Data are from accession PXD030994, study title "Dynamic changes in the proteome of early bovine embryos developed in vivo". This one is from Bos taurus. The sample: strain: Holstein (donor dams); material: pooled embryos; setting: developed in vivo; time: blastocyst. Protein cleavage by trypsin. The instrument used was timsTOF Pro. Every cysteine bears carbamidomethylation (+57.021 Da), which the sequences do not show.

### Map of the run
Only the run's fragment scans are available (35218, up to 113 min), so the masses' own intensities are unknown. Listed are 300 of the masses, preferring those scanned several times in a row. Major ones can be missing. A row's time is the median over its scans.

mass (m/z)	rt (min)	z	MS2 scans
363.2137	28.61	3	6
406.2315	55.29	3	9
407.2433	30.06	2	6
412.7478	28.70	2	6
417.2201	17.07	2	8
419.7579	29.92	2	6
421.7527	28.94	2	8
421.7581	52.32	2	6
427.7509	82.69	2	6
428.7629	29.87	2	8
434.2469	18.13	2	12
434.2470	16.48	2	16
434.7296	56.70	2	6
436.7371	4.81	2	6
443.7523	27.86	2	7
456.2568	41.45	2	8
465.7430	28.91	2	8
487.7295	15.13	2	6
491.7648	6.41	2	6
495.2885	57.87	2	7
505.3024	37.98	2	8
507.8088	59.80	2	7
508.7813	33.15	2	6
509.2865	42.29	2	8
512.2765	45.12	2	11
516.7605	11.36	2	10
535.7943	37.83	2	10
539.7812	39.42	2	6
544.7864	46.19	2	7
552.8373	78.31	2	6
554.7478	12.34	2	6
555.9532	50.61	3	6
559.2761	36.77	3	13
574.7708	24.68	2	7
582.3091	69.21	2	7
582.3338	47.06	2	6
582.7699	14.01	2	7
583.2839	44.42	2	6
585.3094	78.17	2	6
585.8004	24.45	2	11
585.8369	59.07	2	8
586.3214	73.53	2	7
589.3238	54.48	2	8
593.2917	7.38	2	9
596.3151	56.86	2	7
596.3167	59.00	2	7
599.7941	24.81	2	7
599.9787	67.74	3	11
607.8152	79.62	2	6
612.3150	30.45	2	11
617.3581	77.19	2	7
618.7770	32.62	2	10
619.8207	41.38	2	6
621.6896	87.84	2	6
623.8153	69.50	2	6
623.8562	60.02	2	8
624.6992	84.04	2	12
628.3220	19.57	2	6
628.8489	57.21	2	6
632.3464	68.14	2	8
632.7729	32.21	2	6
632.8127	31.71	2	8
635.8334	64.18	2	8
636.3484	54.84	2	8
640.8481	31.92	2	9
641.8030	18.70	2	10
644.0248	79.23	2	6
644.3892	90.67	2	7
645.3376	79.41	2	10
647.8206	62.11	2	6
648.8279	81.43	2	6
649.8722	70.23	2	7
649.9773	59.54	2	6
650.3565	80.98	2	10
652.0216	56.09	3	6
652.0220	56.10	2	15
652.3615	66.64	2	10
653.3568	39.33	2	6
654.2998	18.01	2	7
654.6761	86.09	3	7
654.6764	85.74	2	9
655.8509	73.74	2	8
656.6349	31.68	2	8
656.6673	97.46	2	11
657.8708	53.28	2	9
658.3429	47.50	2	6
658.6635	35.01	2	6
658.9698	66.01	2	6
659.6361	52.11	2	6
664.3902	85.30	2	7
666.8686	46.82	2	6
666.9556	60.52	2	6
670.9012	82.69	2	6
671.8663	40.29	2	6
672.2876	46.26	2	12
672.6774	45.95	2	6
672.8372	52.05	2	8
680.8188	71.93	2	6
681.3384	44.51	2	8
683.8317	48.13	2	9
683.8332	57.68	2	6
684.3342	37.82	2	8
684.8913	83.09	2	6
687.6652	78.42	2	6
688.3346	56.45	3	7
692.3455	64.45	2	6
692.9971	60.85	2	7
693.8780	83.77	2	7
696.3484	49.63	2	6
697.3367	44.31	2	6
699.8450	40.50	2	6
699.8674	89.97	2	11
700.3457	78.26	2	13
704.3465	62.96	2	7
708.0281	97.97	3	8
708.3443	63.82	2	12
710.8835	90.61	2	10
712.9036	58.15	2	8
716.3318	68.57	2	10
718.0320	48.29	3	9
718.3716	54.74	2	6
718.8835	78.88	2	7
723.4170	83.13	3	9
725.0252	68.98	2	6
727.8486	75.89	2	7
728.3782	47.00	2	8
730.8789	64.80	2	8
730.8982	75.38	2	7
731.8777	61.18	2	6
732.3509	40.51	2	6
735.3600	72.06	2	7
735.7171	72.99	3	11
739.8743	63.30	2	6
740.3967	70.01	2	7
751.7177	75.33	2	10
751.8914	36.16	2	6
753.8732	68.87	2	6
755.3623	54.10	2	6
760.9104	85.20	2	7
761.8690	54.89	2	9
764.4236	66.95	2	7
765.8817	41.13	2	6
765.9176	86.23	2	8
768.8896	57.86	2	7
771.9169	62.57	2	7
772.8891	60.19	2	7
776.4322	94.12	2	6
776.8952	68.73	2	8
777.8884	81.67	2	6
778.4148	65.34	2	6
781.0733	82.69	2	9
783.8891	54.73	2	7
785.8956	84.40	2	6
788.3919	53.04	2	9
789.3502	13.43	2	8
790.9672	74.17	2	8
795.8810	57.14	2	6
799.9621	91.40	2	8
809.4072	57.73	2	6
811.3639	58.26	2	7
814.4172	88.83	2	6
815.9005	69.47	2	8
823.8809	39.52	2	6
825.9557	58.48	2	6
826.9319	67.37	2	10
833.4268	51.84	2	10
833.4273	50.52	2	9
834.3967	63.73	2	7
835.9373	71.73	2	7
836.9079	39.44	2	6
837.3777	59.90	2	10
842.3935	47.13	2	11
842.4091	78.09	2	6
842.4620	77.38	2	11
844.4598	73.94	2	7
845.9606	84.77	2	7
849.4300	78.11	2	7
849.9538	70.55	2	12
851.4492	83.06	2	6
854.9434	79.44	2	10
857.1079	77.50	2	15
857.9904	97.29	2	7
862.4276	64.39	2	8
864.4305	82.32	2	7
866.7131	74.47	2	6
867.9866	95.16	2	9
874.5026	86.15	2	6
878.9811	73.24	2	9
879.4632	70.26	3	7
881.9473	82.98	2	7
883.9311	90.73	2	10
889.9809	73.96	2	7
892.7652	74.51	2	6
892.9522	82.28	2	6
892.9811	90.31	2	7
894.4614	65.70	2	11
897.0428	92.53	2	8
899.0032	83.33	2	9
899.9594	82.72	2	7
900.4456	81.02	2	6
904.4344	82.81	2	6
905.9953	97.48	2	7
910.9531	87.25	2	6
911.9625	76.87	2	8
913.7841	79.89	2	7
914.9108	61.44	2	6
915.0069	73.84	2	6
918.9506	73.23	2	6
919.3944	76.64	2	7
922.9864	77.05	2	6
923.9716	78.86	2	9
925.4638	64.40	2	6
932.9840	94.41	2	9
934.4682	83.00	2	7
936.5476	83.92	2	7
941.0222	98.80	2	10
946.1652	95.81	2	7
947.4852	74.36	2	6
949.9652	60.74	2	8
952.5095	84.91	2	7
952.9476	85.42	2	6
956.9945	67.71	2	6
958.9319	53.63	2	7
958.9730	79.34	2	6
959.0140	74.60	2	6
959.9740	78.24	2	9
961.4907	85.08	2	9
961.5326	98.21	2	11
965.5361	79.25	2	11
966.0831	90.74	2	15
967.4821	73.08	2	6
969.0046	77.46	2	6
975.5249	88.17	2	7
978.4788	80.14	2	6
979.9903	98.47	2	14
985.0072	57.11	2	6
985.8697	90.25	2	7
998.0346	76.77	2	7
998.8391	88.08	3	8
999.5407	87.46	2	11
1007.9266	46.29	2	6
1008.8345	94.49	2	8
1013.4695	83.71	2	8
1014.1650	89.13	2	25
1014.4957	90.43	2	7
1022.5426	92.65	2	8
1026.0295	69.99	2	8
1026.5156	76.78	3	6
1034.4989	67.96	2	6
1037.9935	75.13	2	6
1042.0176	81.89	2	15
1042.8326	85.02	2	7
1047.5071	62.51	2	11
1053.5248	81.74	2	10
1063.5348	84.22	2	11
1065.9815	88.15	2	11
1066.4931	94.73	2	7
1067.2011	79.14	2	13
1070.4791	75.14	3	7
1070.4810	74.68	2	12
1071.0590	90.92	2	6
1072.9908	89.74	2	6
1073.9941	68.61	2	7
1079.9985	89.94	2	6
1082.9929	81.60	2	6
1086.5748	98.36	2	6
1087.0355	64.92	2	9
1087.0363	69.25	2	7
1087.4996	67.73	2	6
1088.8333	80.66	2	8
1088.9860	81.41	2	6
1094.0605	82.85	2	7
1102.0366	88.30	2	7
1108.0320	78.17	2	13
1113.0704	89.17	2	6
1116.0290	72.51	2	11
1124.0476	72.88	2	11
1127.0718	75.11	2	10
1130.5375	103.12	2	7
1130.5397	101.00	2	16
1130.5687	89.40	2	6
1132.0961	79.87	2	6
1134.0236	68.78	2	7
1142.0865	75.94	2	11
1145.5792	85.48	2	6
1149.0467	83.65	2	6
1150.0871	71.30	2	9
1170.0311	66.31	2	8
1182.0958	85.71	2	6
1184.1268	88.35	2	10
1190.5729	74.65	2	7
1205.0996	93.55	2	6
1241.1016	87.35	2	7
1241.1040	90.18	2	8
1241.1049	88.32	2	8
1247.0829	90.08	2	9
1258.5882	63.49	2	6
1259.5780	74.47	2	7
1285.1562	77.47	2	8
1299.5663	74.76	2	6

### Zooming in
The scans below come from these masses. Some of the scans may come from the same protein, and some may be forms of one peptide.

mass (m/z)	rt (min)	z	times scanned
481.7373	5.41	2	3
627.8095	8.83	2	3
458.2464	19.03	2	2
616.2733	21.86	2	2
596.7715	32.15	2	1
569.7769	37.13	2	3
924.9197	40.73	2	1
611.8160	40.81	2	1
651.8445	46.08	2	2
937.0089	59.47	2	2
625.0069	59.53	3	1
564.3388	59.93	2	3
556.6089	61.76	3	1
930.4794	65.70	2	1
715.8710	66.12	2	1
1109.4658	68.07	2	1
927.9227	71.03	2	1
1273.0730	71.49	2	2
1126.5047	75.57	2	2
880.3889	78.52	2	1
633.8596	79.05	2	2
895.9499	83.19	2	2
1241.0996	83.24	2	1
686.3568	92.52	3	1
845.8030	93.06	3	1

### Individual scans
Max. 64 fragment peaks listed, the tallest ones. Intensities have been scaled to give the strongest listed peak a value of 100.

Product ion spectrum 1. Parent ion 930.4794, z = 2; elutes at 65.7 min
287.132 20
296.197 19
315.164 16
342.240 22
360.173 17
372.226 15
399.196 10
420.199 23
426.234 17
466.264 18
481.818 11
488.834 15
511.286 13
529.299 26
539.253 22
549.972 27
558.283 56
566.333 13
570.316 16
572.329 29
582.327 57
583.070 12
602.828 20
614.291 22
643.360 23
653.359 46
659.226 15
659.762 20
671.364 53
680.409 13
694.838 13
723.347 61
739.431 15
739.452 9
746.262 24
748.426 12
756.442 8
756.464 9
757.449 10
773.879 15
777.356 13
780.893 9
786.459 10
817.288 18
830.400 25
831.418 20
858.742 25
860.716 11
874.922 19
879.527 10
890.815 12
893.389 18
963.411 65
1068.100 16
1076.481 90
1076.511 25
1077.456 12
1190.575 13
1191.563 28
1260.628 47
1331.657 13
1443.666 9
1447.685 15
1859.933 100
Plausible peptides: {"ISLTGGAALIADYGHDGTK": "fairly high, 90%"}
From: Protein arginine methyltransferase NDUFAF7, mitochondrial (NDUFAF7, Q2KHV5)
Matched peaks: 963.411 y9, 723.347 y15++, 582.327 b7-H2O, 671.364 b8, 1260.628 y12, 653.359 b8-H2O, 529.299 b6, 1076.511 y10, 614.291 y6, 539.253 y5-H2O, 296.197 b3-H2O, 773.879 y16++, 511.286 b6-H2O, 777.356 y7, 1331.657 y13, 694.838 y14++, 879.527 b10-H2O

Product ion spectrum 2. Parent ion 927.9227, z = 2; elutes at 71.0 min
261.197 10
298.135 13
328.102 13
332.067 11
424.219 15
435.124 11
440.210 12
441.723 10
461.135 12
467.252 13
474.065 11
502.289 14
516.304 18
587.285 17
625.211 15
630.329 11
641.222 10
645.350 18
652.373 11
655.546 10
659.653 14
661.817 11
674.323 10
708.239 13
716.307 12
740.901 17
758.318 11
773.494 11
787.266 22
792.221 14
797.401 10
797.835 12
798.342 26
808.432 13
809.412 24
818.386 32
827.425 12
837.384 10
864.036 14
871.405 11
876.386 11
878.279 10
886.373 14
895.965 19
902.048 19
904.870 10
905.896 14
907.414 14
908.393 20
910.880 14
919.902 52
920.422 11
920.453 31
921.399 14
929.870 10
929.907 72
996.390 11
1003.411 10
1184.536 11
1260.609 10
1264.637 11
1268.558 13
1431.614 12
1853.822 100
Plausible peptides: {"FLYYSDEEYEVIER": "fairly high, 90%"}
From: Low-density lipoprotein receptor-related protein 2 (LRP2, F1N6H1)
Matched peaks: 516.304 y4, 645.350 y5, 587.285 b4, 424.219 b3, 808.432 y6, 1268.558 y10, 797.835 y12++, 716.307 y11++, 1431.614 y11, 920.422 y7-NH3, 674.323 b5

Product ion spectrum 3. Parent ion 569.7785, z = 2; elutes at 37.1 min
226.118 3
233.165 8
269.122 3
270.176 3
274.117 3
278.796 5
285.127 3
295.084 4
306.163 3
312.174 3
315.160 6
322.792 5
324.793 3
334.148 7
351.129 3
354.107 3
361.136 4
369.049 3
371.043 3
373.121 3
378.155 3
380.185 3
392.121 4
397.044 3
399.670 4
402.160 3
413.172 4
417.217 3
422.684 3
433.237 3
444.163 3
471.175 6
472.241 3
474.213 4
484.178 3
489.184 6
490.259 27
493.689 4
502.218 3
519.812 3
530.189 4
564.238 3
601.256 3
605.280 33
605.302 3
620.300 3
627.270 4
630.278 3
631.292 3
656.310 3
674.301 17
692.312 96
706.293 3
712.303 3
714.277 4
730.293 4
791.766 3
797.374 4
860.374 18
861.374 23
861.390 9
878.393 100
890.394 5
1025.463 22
Plausible peptides: {"IFWSDGTQGK": "high, 99%"}
From: Low-density lipoprotein receptor-related protein 2 (LRP2, F1N6H1)
Matched peaks: 878.393 y8, 692.312 y7, 605.280 y6, 490.259 y5, 861.374 y8-NH3, 1025.463 y9, 860.374 y8-H2O, 674.301 y7-H2O, 233.165 a2, 315.160 y3-NH3, 631.292 b5-H2O, 433.237 y4, 402.160 internal DGTQ, 274.117 internal WS, 472.241 y5-H2O

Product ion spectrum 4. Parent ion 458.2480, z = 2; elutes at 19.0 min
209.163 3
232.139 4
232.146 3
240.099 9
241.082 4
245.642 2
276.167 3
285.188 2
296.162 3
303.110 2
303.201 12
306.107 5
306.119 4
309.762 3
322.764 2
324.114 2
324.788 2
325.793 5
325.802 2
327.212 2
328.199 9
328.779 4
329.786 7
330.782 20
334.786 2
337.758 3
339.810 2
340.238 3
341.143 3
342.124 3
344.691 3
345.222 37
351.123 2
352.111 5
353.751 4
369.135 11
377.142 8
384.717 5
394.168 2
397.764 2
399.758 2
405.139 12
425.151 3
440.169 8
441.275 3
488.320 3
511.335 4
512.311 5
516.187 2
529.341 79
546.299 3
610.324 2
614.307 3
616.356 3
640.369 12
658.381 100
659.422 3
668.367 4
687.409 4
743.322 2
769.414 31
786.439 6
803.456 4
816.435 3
Plausible peptides: {"EQEALLGR": "high, 99%"}
From: 1-aminocyclopropane-1-carboxylate synthase homolog (inactive) like (ACCSL, A0AAA9T1J8)
Matched peaks: 658.381 y6, 529.341 y5, 345.222 y3, 769.414 y7-NH3, 640.369 y6-H2O, 369.135 b3-H2O, 240.099 b2-H2O, 328.199 y3-NH3, 440.169 b4-H2O, 786.439 y7, 384.717 y7-H2O++, 512.311 y5-NH3, 232.139 y2, 241.082 b2-NH3, 441.275 y4-NH3, 327.212 y3-H2O

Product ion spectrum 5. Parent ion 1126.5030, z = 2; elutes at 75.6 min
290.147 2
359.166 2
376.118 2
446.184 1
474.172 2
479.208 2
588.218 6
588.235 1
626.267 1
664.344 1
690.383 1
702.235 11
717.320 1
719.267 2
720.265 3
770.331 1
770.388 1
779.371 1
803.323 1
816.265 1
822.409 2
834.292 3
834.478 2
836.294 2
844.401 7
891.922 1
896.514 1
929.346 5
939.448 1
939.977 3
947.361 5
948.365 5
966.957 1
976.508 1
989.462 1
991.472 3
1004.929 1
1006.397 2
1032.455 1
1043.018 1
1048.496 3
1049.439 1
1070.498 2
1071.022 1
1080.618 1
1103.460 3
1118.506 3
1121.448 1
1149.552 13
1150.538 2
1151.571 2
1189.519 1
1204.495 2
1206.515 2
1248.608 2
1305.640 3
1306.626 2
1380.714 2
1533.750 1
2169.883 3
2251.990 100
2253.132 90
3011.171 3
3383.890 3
Plausible peptides: {"SGDDVNMDIGVTGFGPESAIDR": "high, 99%"}
From: Low-density lipoprotein receptor-related protein 2 (LRP2, F1N6H1)
Matched peaks: 2251.990 precursor, 1149.552 y11, 702.235 b7-NH3, 844.401 y8, 588.218 b6, 948.365 b9 iso1, 947.361 b9, 929.346 b9-H2O, 1048.496 y10, 1103.460 b11, 834.292 b8, 1305.640 y13, 991.472 y9, 719.267 b7, 1248.608 y12, 290.147 y2, 1204.495 b12, 474.172 b5, 1533.750 y15, 446.184 a5, 816.265 b8-H2O, 939.448 y18++

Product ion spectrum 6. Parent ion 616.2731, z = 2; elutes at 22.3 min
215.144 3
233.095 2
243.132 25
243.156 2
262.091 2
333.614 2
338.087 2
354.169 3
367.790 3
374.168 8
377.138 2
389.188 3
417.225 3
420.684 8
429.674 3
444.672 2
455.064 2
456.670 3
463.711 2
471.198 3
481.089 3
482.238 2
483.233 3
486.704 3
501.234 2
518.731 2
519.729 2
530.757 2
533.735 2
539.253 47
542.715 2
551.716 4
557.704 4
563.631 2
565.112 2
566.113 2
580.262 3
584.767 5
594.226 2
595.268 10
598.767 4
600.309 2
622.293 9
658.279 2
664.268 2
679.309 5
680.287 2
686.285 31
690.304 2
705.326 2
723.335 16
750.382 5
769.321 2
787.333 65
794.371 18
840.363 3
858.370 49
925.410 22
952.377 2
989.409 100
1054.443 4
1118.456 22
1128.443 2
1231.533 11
Plausible peptides: {"IEMATM[Oxidation]GGYSR": "high, 99%"}
From: Low-density lipoprotein receptor-related protein 2 (LRP2, F1N6H1)
Matched peaks: 989.409 y9, 787.333 y7, 858.370 y8, 539.253 y5, 686.285 y6, 243.132 b2, 925.410 y9-CH4SO, 1118.456 y10, 794.371 y8-CH4SO, 723.335 y7-CH4SO, 1231.533 precursor, 622.293 y6-CH4SO, 374.168 b3, 420.684 y8-H2O++, 840.363 y8-H2O, 952.377 b9-H2O, 769.321 y7-H2O, 482.238 y4

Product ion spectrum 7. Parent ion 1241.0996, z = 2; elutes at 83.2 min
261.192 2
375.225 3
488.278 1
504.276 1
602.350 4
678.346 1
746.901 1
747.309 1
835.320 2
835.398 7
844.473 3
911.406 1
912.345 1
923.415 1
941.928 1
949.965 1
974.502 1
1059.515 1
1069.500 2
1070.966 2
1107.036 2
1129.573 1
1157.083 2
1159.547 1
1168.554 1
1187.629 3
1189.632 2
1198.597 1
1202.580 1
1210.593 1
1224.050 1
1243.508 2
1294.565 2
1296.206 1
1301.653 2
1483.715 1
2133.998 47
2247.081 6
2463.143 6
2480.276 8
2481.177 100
Plausible peptides: {"AYIPNFESGSNNPVM[Oxidation]EINLDLK": "fairly high, 90%"}
From: Low-density lipoprotein receptor-related protein 2 (LRP2, F1N6H1)
Matched peaks: 2481.177 precursor, 2133.998 y19, 835.398 b7, 2247.081 y20, 602.350 y5, 844.473 y7, 375.225 y3, 1187.629 y10, 1294.565 b12, 1301.653 y11

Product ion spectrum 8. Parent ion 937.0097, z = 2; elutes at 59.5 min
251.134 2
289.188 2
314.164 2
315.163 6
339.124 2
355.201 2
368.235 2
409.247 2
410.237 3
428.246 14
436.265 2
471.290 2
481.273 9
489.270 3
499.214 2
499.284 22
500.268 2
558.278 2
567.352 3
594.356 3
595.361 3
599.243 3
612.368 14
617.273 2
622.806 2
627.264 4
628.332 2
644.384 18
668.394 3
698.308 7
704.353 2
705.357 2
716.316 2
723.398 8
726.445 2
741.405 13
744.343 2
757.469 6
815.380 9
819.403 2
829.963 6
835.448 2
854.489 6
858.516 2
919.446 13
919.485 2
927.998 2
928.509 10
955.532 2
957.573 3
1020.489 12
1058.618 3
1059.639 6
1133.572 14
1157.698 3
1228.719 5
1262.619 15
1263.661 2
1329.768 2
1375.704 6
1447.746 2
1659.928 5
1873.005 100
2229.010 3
Plausible peptides: {"VDGSGQTAVTVTLPFRPK": "high, 99%"}
From: Low-density lipoprotein receptor-related protein 2 (LRP2, F1N6H1)
Matched peaks: 1873.005 precursor, 644.384 y5, 928.509 precursor-NH3++, 815.380 b9, 698.308 b8-H2O, 829.963 y16++, 757.469 y6, 1228.719 y11, 627.264 b7-H2O, 957.573 y8, 1058.618 y9, 1157.698 y10, 1329.768 y12, 927.998 precursor-H2O++, 716.316 b8, 858.516 y7
Probable second peptide in the scan: SVQLAIEITTNSQEAAAK [z=2] - 289.188 y3, 315.163 b3, 428.246 b4, 499.284 b5, 612.368 b6, 704.353 y7, 741.405 b7, 854.489 b8, 919.446 y9, 1020.489 y10, 1133.572 y11, 1262.619 y12, 1375.704 y13

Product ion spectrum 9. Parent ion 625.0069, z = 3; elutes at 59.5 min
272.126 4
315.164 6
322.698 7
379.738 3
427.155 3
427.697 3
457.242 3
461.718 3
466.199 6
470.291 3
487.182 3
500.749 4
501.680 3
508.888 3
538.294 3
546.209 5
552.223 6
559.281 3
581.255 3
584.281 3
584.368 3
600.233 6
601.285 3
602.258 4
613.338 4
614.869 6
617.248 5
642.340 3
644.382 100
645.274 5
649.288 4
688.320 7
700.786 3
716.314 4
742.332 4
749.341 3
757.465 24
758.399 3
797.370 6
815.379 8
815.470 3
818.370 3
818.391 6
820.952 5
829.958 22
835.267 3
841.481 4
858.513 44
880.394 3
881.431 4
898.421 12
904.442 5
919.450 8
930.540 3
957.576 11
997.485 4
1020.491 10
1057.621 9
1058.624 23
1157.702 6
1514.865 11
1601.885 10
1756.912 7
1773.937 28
The same neutral mass as scan 8, at another charge and at about the same time. The peaks in common include that scan's b9, y5, y6, y7, y8, y9, y10 and y16++.
Plausible peptides: {"VDGSGQTAVTVTLPFRPK": "high, 99%"}
From: Low-density lipoprotein receptor-related protein 2 (LRP2, F1N6H1)
Matched peaks: 644.382 y5, 858.513 y7, 1773.937 y17, 757.465 y6, 1058.624 y9, 829.958 y16++, 898.421 b10-H2O, 1514.865 y14, 957.576 y8, 1601.885 y15, 815.379 b9, 1756.912 y17-NH3, 322.698 y5++, 688.320 a8, 797.370 b9-H2O, 614.869 y11++, 1157.702 y10, 645.274 b7, 820.952 y16-H2O++, 716.314 b8, 997.485 b11-H2O, 272.126 b3, 841.481 y7-NH3, 470.291 y8-H2O++

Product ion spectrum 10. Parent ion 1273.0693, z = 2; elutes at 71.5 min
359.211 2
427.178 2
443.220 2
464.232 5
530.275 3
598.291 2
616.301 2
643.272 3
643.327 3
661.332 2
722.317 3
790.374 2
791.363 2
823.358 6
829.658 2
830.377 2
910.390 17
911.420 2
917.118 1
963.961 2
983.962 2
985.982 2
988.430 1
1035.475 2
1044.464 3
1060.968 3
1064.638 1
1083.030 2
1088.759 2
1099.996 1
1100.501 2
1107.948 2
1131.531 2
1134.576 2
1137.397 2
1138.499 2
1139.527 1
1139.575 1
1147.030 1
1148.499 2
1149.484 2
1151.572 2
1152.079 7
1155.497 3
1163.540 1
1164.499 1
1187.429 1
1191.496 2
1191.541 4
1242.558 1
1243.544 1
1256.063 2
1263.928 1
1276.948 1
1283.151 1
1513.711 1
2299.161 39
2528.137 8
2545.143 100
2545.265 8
Plausible peptides: {"AFQQSVEQDNLFDISTEEESTK": "fairly high, 90%"}
From: Protein RRP5 homolog (PDCD11, G5E5C4)
Matched peaks: 2545.143 precursor, 910.390 y8, 823.358 y7, 464.232 y4, 643.327 b6-H2O, 722.317 y6, 1155.497 y20-NH3++, 790.374 b7, 1100.501 y19++ iso1, 661.332 b6, 1138.499 y10, 1099.996 y19++, 1242.558 b11-H2O, 1243.544 b11-NH3

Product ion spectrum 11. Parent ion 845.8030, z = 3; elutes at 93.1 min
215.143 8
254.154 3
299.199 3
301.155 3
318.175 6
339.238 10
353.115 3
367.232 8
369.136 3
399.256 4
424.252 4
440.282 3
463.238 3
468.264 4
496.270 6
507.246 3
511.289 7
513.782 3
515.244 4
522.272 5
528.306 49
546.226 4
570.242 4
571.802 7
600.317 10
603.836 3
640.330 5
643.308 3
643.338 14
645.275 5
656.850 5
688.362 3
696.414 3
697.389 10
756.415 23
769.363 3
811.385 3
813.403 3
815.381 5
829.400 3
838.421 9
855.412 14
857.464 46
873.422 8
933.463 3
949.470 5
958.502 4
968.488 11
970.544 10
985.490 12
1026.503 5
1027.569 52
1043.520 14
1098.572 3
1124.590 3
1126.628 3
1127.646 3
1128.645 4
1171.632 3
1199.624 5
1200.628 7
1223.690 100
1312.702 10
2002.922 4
Plausible peptides: {"TLIANDGTSLGVGLPVGITIDPINGK": "high, 99%"}
From: Low-density lipoprotein receptor-related protein 2 (LRP2, F1N6H1)
Matched peaks: 1223.690 y12, 1027.569 y10, 528.306 y5, 857.464 y8, 756.415 y7, 643.338 y6, 1043.520 b11, 855.412 b9-H2O, 968.488 b10-H2O, 1312.702 b14, 970.544 y9, 697.389 y14++, 367.232 internal VGLP, 873.422 b9, 511.289 y5-NH3, 1200.628 b13 iso1, 318.175 y3, 496.270 b5-NH3, 1026.503 b11-NH3, 1199.624 b13, 399.256 b4, 1126.628 y11, 603.836 y12-NH3++, 301.155 y3-NH3, 1124.590 b12-H2O, 769.363 b8-NH3

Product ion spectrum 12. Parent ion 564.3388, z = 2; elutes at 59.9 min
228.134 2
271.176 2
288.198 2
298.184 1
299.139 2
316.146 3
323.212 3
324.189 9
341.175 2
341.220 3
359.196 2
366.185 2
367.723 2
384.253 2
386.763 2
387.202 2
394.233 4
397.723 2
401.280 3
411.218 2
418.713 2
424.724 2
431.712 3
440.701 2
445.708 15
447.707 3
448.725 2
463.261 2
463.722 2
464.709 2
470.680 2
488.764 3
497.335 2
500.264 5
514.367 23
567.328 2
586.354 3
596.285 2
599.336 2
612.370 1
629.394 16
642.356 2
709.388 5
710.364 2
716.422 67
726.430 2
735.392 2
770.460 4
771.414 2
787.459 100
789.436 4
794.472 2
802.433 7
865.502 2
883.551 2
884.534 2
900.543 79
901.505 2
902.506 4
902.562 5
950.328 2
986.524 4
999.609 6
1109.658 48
Plausible peptides: {"QVIASDLILR": "high, 99%"}
From: Low-density lipoprotein receptor-related protein 2 (LRP2, F1N6H1)
Matched peaks: 787.459 y7, 900.543 y8, 716.422 y6, 514.367 y4, 629.394 y5, 324.189 b3-NH3, 999.609 y9, 709.388 b7-H2O, 394.233 y7++, 401.280 y3, 341.220 b3, 316.146 internal SDL, 288.198 y2, 384.253 y3-NH3, 497.335 y4-NH3, 271.176 y2-NH3, 228.134 b2, 710.364 b7-NH3, 612.370 y5-NH3

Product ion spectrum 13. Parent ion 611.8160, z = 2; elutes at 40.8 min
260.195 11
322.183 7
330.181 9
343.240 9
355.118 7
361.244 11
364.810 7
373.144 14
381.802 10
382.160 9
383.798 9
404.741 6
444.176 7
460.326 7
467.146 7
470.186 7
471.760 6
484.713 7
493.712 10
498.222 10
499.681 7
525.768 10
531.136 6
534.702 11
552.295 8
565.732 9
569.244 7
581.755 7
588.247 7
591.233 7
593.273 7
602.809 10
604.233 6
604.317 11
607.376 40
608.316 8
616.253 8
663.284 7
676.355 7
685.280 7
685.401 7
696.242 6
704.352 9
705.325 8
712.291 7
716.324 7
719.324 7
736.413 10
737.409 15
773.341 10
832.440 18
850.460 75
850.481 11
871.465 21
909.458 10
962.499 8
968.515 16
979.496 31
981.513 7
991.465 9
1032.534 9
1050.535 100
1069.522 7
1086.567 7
Plausible peptides: {"TAAENEFVTLK": "high, 99%"}
From: Keratin, type II cytoskeletal 6A (KRT6A, P02538, Homo sapiens) (or a close relative), a common contaminant
Matched peaks: 1050.535 y9, 850.460 y7, 607.376 y5, 979.496 y8, 832.440 y7-H2O, 361.244 y3, 260.195 y2, 525.768 y9++, 736.413 y6, 602.809 precursor-H2O++, 1032.534 y9-H2O, 616.253 b6, 470.186 b5-NH3

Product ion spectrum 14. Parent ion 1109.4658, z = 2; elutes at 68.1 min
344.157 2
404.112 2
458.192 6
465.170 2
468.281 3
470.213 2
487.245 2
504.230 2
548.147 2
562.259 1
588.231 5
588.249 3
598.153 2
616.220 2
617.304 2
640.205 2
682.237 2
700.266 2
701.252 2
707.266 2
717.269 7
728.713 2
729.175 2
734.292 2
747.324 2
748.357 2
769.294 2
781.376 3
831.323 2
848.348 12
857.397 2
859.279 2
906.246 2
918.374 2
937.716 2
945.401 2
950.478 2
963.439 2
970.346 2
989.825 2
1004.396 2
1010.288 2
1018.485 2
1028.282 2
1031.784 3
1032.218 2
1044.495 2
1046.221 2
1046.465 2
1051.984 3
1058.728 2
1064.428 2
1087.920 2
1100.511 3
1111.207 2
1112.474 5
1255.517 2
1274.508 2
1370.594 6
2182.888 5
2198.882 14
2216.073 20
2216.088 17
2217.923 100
Plausible peptides: {"QNTNFENPFYSEMENEPK": "fairly high, 90%"}
From: Low-density lipoprotein receptor-related protein 2 (LRP2, F1N6H1)
Matched peaks: 2217.923 precursor, 848.348 b7, 717.269 b6-NH3, 1370.594 y11, 458.192 b4, 588.249 b5-NH3, 831.323 b7-NH3, 734.292 b6, 945.401 b8, 487.245 y4, 1255.517 b10, 470.213 y4-NH3, 344.157 b3, 747.324 y6

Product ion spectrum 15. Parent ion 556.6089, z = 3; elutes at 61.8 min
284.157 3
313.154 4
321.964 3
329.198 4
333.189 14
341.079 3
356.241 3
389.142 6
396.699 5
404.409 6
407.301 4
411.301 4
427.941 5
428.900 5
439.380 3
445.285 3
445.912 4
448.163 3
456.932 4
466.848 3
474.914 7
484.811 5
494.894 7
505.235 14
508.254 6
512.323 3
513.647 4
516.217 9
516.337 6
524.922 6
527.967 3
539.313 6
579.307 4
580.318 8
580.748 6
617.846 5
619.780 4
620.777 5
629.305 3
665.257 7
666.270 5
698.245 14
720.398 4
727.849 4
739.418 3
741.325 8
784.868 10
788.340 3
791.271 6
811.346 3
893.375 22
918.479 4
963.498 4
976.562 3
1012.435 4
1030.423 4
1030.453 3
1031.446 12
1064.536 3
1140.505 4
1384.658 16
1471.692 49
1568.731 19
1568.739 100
Plausible peptides: {"VPSGALIHDICGDWK": "high, 99%"}
From: NACHT domain-containing protein (LOC100301263, G3N2C1)
Matched peaks: 1568.739 y14, 1471.692 y13, 893.375 y7, 1384.658 y12, 505.235 y4, 333.189 y2, 784.868 y14++, 665.257 y5, 389.142 internal DIC, 539.313 internal PSGALI, 1030.423 y8, 1012.435 y8-H2O, 284.157 b3

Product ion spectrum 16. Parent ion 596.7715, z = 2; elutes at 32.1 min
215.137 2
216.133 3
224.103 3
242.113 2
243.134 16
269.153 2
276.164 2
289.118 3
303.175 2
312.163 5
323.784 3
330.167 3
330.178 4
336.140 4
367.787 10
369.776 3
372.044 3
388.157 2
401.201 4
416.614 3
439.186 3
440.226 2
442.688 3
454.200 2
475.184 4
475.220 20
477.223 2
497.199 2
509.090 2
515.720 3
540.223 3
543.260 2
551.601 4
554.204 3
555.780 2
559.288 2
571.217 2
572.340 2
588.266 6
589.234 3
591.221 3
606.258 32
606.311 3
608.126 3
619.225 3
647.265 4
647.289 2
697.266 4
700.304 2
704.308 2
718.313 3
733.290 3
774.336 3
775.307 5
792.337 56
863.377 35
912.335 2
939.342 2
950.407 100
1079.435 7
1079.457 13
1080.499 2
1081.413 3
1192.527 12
Plausible peptides: {"IESAWMDGQR": "high, 99%"}
From: Low-density lipoprotein receptor-related protein 2 (LRP2, F1N6H1)
Matched peaks: 950.407 y8, 792.337 y6, 863.377 y7, 606.258 y5, 475.220 y4, 243.134 b2, 1079.457 y9, 1192.527 precursor, 588.266 precursor-NH3++, 775.307 y6-NH3, 401.201 b4, 540.223 y9++, 718.313 b6, 330.167 b3, 774.336 y6-H2O, 589.234 y5-NH3, 388.157 y6-NH3++, 700.304 b6-H2O, 303.175 y2, 215.137 a2

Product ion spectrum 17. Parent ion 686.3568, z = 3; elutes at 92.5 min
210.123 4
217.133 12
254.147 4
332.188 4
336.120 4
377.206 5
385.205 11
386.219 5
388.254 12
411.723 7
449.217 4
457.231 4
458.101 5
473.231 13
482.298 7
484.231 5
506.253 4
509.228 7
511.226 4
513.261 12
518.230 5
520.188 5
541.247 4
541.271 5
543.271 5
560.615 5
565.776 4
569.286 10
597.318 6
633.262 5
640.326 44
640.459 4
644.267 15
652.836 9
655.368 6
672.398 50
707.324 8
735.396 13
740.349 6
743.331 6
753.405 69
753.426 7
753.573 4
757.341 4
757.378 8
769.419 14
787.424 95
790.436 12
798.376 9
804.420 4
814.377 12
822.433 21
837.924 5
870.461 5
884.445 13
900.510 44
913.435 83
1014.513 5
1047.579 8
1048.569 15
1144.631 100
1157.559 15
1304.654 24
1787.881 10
Plausible peptides: {"LGVDPSALCPFLDGNILQK": "high, 99%"}
From: NACHT domain-containing protein (LOC100301263, G3N2C1)
Matched peaks: 1144.631 y10, 787.424 y7, 913.435 b9, 753.405 b8, 672.398 y6, 640.326 b7, 900.510 y8, 1304.654 y11, 1157.559 b11, 769.419 y7-H2O, 735.396 b8-H2O, 388.254 y3, 385.205 b4, 569.286 b6, 1787.881 y16, 652.836 y11++, 1047.579 y9, 655.368 y6-NH3

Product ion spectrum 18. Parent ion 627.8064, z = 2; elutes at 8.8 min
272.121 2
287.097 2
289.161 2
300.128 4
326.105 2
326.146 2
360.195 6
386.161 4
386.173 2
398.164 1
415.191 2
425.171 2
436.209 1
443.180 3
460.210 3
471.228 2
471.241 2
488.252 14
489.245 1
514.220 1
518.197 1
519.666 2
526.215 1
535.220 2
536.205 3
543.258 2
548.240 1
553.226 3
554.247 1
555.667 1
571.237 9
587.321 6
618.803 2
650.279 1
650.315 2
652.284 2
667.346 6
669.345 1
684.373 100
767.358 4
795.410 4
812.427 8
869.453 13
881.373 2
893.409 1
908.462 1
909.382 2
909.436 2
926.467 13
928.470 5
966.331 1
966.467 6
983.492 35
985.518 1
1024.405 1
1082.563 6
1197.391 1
Plausible peptides: {"GDVGGGQPVQANR": "high, 99%"}
From: 1-aminocyclopropane-1-carboxylate synthase homolog (inactive) like (ACCSL, A0AAA9T1J8)
Matched peaks: 684.373 y6, 983.492 y10, 488.252 y4, 869.453 y8, 926.467 y9, 571.237 b7, 812.427 y7, 360.195 y3, 667.346 y6-NH3, 587.321 y5, 966.467 b11, 1082.563 y11, 300.128 internal GGGQ, 767.358 b9, 386.161 b5, 795.410 y7-NH3, 443.180 b6, 553.226 b7-H2O, 425.171 b6-H2O, 415.191 a6, 272.121 b3, 471.228 y4-NH3, 618.803 precursor-H2O++, 909.436 y9-NH3, 289.161 y2, 650.279 b8-H2O

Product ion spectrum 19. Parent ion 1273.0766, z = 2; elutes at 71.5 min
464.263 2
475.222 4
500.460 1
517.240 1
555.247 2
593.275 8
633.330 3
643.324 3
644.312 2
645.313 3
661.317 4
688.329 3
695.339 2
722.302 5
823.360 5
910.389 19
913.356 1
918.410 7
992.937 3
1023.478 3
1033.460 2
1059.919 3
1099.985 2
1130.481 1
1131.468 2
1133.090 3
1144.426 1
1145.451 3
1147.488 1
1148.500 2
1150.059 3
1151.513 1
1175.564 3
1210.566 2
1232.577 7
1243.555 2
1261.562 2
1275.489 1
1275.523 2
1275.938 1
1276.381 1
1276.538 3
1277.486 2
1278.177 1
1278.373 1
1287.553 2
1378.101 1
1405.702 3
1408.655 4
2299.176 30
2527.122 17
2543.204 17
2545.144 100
The same precursor as scan 10 and at about the same time. Shared peaks include scan 10's b6, y6, y7, y8 and y19++.
Plausible peptides: {"AFQQSVEQDNLFDISTEEESTK": "fairly high, 90%"}
From: Protein RRP5 homolog (PDCD11, G5E5C4)
Matched peaks: 2545.144 precursor, 910.389 y8, 593.275 y5, 918.410 b8, 722.302 y6, 823.360 y7, 661.317 b6, 475.222 b4, 633.330 a6, 643.324 b6-H2O, 1023.478 y9, 1099.985 y19++, 1033.460 b9, 644.312 b6-NH3, 1148.500 b10 iso1, 1243.555 b11-NH3, 1130.481 b10-NH3, 1147.488 b10

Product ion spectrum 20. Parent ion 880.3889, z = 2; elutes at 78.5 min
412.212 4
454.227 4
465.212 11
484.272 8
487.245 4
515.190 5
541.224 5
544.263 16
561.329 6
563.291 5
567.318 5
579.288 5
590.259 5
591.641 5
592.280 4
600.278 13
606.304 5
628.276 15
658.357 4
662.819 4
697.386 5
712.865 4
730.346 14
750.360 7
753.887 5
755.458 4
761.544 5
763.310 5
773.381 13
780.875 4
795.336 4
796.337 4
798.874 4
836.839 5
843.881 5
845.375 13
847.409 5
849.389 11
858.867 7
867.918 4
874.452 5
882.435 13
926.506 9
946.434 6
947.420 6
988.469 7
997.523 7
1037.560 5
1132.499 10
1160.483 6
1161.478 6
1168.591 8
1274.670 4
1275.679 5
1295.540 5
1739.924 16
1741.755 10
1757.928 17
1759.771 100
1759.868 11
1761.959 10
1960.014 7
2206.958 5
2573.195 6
Plausible peptides: {"LGFM[Oxidation]YWTDWGENPK": "high, 99%"}
From: Low-density lipoprotein receptor-related protein 2 (LRP2, F1N6H1)
Matched peaks: 1759.771 precursor, 544.263 y5, 628.276 b5, 730.346 y6, 600.278 a5, 845.375 y7, 465.212 b4, 1132.499 y9, 750.360 b6-CH4SO, 796.337 b6-H2O, 487.245 y4, 795.336 y12++

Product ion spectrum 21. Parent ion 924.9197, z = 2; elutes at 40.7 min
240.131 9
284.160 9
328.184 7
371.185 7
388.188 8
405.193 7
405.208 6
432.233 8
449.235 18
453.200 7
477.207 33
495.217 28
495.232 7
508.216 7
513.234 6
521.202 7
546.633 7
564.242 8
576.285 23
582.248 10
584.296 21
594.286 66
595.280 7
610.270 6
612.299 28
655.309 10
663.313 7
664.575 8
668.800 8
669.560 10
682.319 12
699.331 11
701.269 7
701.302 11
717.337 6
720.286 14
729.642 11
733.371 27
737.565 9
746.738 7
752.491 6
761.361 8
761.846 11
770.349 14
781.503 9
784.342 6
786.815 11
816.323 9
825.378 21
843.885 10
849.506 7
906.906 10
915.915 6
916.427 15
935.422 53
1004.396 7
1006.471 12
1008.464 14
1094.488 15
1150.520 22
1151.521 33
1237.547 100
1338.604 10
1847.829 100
Plausible peptides: {"YFTTVSGSASDTNIEEK": "fairly high, 90%"}
From: Unconventional myosin-Vb (MYO5B, A0A3Q1MKF2)
Matched peaks: 1237.547 y12, 594.286 b5-H2O, 935.422 y8, 495.217 b4-H2O, 612.299 b5, 733.371 y6, 1150.520 y11, 825.378 b8-H2O, 449.235 internal FTTV, 916.427 precursor-NH3++, 1006.471 y9, 699.331 b6, 668.800 y13++, 761.361 y15-NH3++, 495.232 y9-NH3++, 405.193 y3, 915.915 precursor-H2O++, 610.270 y12-H2O++, 513.234 b4

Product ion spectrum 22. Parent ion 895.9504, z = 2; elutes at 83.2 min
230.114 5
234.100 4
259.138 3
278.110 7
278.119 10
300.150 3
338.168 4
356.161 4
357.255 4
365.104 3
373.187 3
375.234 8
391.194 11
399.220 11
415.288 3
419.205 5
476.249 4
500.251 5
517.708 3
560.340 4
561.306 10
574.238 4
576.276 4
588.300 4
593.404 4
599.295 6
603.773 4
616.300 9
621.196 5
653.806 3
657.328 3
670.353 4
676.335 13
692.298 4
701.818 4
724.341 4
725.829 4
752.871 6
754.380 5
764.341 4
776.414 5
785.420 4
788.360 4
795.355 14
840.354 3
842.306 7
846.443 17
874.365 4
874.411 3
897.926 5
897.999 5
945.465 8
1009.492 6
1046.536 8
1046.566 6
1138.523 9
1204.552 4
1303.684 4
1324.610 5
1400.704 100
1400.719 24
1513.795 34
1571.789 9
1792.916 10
Plausible peptides: {"YNLPGAESLAVDWVTR": "high, 99%"}
From: Low-density lipoprotein receptor-related protein 2 (LRP2, F1N6H1)
Matched peaks: 1513.795 y14, 1400.719 y13, 846.443 y7, 676.335 y5, 391.194 b3, 399.220 internal LAVD, 561.306 y4, 616.300 b6, 945.465 b9, 375.234 y3, 278.110 b2, 1046.566 y9, 500.251 internal VDWV, 588.300 y10++, 1303.684 y12, 373.187 b3-H2O, 259.138 y2-NH3

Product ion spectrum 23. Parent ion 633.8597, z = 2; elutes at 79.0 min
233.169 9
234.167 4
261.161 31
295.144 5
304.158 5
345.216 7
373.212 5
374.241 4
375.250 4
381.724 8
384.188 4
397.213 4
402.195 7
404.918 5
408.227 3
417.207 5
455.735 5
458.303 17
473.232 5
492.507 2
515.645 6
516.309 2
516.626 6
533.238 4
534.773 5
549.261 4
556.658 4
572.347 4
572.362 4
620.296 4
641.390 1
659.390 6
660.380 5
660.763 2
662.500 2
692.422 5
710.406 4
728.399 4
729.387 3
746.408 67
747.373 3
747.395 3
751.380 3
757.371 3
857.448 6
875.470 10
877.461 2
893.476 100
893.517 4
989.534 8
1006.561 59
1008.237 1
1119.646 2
Plausible peptides: {"FLLFSSNLAVR": "high, 99%"}
From: Low-density lipoprotein receptor-related protein 2 (LRP2, F1N6H1)
Matched peaks: 893.476 y8, 746.408 y7, 1006.561 y9, 261.161 b2, 458.303 y4, 875.470 y8-H2O, 989.534 y9-NH3, 402.195 internal SSNL, 374.241 b3, 728.399 y7-H2O, 572.347 y5, 729.387 y7-NH3, 1119.646 y10

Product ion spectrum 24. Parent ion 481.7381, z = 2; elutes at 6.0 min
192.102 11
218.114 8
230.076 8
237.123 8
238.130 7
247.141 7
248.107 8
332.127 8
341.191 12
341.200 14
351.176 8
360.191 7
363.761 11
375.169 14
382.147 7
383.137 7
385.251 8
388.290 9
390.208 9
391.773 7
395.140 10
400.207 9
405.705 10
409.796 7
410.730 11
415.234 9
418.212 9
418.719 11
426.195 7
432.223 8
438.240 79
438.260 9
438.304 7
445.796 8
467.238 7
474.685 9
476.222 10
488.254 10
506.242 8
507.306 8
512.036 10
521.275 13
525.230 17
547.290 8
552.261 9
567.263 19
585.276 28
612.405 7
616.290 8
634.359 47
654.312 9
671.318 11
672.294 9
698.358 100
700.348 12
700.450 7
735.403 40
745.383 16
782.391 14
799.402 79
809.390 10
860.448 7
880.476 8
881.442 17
Plausible peptides: {"YTLM[Oxidation]PHGK": "high, 99%"}
From: NACHT domain-containing protein (LOC100301263, G3N2C1)
Matched peaks: 698.358 y6, 799.402 y7, 438.240 y4, 634.359 y6-CH4SO, 735.403 y7-CH4SO, 585.276 y5, 525.230 b4, 782.391 y7-NH3, 521.275 y5-CH4SO, 341.191 y3, 400.207 y7++, 237.123 a2, 360.191 b3-H2O, 382.147 internal M[Oxidation]PH

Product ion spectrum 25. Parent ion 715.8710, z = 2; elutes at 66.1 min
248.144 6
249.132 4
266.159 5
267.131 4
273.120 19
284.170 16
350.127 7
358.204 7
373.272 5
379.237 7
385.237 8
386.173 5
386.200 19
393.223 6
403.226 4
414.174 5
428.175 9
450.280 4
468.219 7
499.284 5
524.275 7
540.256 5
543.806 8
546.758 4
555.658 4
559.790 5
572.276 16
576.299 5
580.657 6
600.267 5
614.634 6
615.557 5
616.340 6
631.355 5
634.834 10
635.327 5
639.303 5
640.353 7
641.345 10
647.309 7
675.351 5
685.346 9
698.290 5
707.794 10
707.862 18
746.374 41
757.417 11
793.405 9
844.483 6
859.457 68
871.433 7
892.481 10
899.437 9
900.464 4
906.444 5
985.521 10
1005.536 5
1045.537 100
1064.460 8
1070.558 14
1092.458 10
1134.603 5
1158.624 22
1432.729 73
Plausible peptides: {"SGQLWLDAYLHK": "high, 99%"}
From: Acyl-CoA 6-desaturase (FADS2, A4FV48)
Matched peaks: 1045.537 y8, 859.457 y7, 746.374 y6, 1158.624 y9, 273.120 b3, 386.200 b4, 572.276 b5, 284.170 y2, 634.834 y10-H2O++, 358.204 a4, 871.433 b8, 631.355 y5, 635.327 y10-NH3++, 266.159 y2-H2O

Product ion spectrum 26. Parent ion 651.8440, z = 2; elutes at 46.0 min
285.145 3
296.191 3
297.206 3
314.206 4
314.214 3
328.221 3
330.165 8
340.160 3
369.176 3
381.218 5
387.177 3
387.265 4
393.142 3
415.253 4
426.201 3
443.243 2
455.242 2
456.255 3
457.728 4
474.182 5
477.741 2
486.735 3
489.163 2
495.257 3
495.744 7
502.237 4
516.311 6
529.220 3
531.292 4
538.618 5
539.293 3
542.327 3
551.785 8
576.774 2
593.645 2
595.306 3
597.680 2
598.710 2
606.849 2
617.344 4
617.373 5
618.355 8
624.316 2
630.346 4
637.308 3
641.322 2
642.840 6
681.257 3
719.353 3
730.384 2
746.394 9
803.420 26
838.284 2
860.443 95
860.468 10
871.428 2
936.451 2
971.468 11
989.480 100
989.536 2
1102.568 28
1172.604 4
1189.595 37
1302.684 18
Plausible peptides: {"ISIEGGETEVIR": "high, 99%"}
From: Low-density lipoprotein receptor-related protein 2 (LRP2, F1N6H1)
Matched peaks: 989.480 y9, 860.443 y8, 1189.595 y11, 1102.568 y10, 803.420 y7, 1302.684 precursor, 971.468 y9-H2O, 746.394 y6, 330.165 internal SIE, 551.785 y10++, 642.840 precursor-H2O++, 516.311 y4, 314.206 b3, 415.253 a4, 387.265 y3, 486.735 y9-NH3++, 296.191 b3-H2O, 595.306 y11++, 443.243 b4

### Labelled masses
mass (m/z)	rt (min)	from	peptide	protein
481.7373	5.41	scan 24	YTLM[Oxidation]PHGK	NACHT domain-containing protein (G3N2C1)
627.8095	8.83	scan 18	GDVGGGQPVQANR	ACCSL
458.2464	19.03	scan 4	EQEALLGR	ACCSL
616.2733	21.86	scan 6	IEMATM[Oxidation]GGYSR	LRP2
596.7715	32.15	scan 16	IESAWMDGQR	LRP2
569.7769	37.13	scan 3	IFWSDGTQGK	LRP2
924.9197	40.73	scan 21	YFTTVSGSASDTNIEEK	MYO5B
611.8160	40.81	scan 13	TAAENEFVTLK	KRT6A of Homo sapiens (or a close relative), a contaminant
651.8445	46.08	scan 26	ISIEGGETEVIR	LRP2
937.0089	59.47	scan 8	VDGSGQTAVTVTLPFRPK	LRP2
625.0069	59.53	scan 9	VDGSGQTAVTVTLPFRPK	LRP2
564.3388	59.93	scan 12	QVIASDLILR	LRP2
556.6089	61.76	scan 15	VPSGALIHDICGDWK	NACHT domain-containing protein (G3N2C1)
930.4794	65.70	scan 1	ISLTGGAALIADYGHDGTK	NDUFAF7
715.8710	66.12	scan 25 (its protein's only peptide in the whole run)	SGQLWLDAYLHK	FADS2 (rests on one peptide)
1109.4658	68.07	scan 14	QNTNFENPFYSEMENEPK	LRP2
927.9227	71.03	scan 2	FLYYSDEEYEVIER	LRP2
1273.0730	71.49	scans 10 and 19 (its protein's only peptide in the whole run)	AFQQSVEQDNLFDISTEEESTK	PDCD11 (rests on one peptide)
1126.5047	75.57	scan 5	SGDDVNMDIGVTGFGPESAIDR	LRP2
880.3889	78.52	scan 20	LGFM[Oxidation]YWTDWGENPK	LRP2
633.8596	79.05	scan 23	FLLFSSNLAVR	LRP2
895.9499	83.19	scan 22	YNLPGAESLAVDWVTR	LRP2
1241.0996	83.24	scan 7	AYIPNFESGSNNPVM[Oxidation]EINLDLK	LRP2
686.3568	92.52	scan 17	LGVDPSALCPFLDGNILQK	NACHT domain-containing protein (G3N2C1)
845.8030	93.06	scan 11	TLIANDGTSLGVGLPVGITIDPINGK	LRP2

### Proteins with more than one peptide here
- Scans 2, 3, 5, 6, 7, 8, 9, 11, 12, 14, 16, 20, 22, 23 and 26: 14 peptides of Low-density lipoprotein receptor-related protein 2 (LRP2, F1N6H1). These scans cover residues 711-721, 1480-1489, 1634-1643, 1856-1881, 1969-1982, 2257-2268, 2528-2538, 2617-2634, 3263-3278, 4115-4136, 4193-4216, 4476-4497 and 4585-4602 of its 4649 residues.
- Scans 4 and 18: 2 peptides of 1-aminocyclopropane-1-carboxylate synthase homolog (inactive) like (ACCSL, A0AAA9T1J8). These scans cover residues 202-209 and 239-251 of its 723 residues.
- Scans 15, 17 and 24: 3 peptides of NACHT domain-containing protein (LOC100301263, G3N2C1). These scans cover residues 161-175, 345-363 and 462-469 of its 937 residues.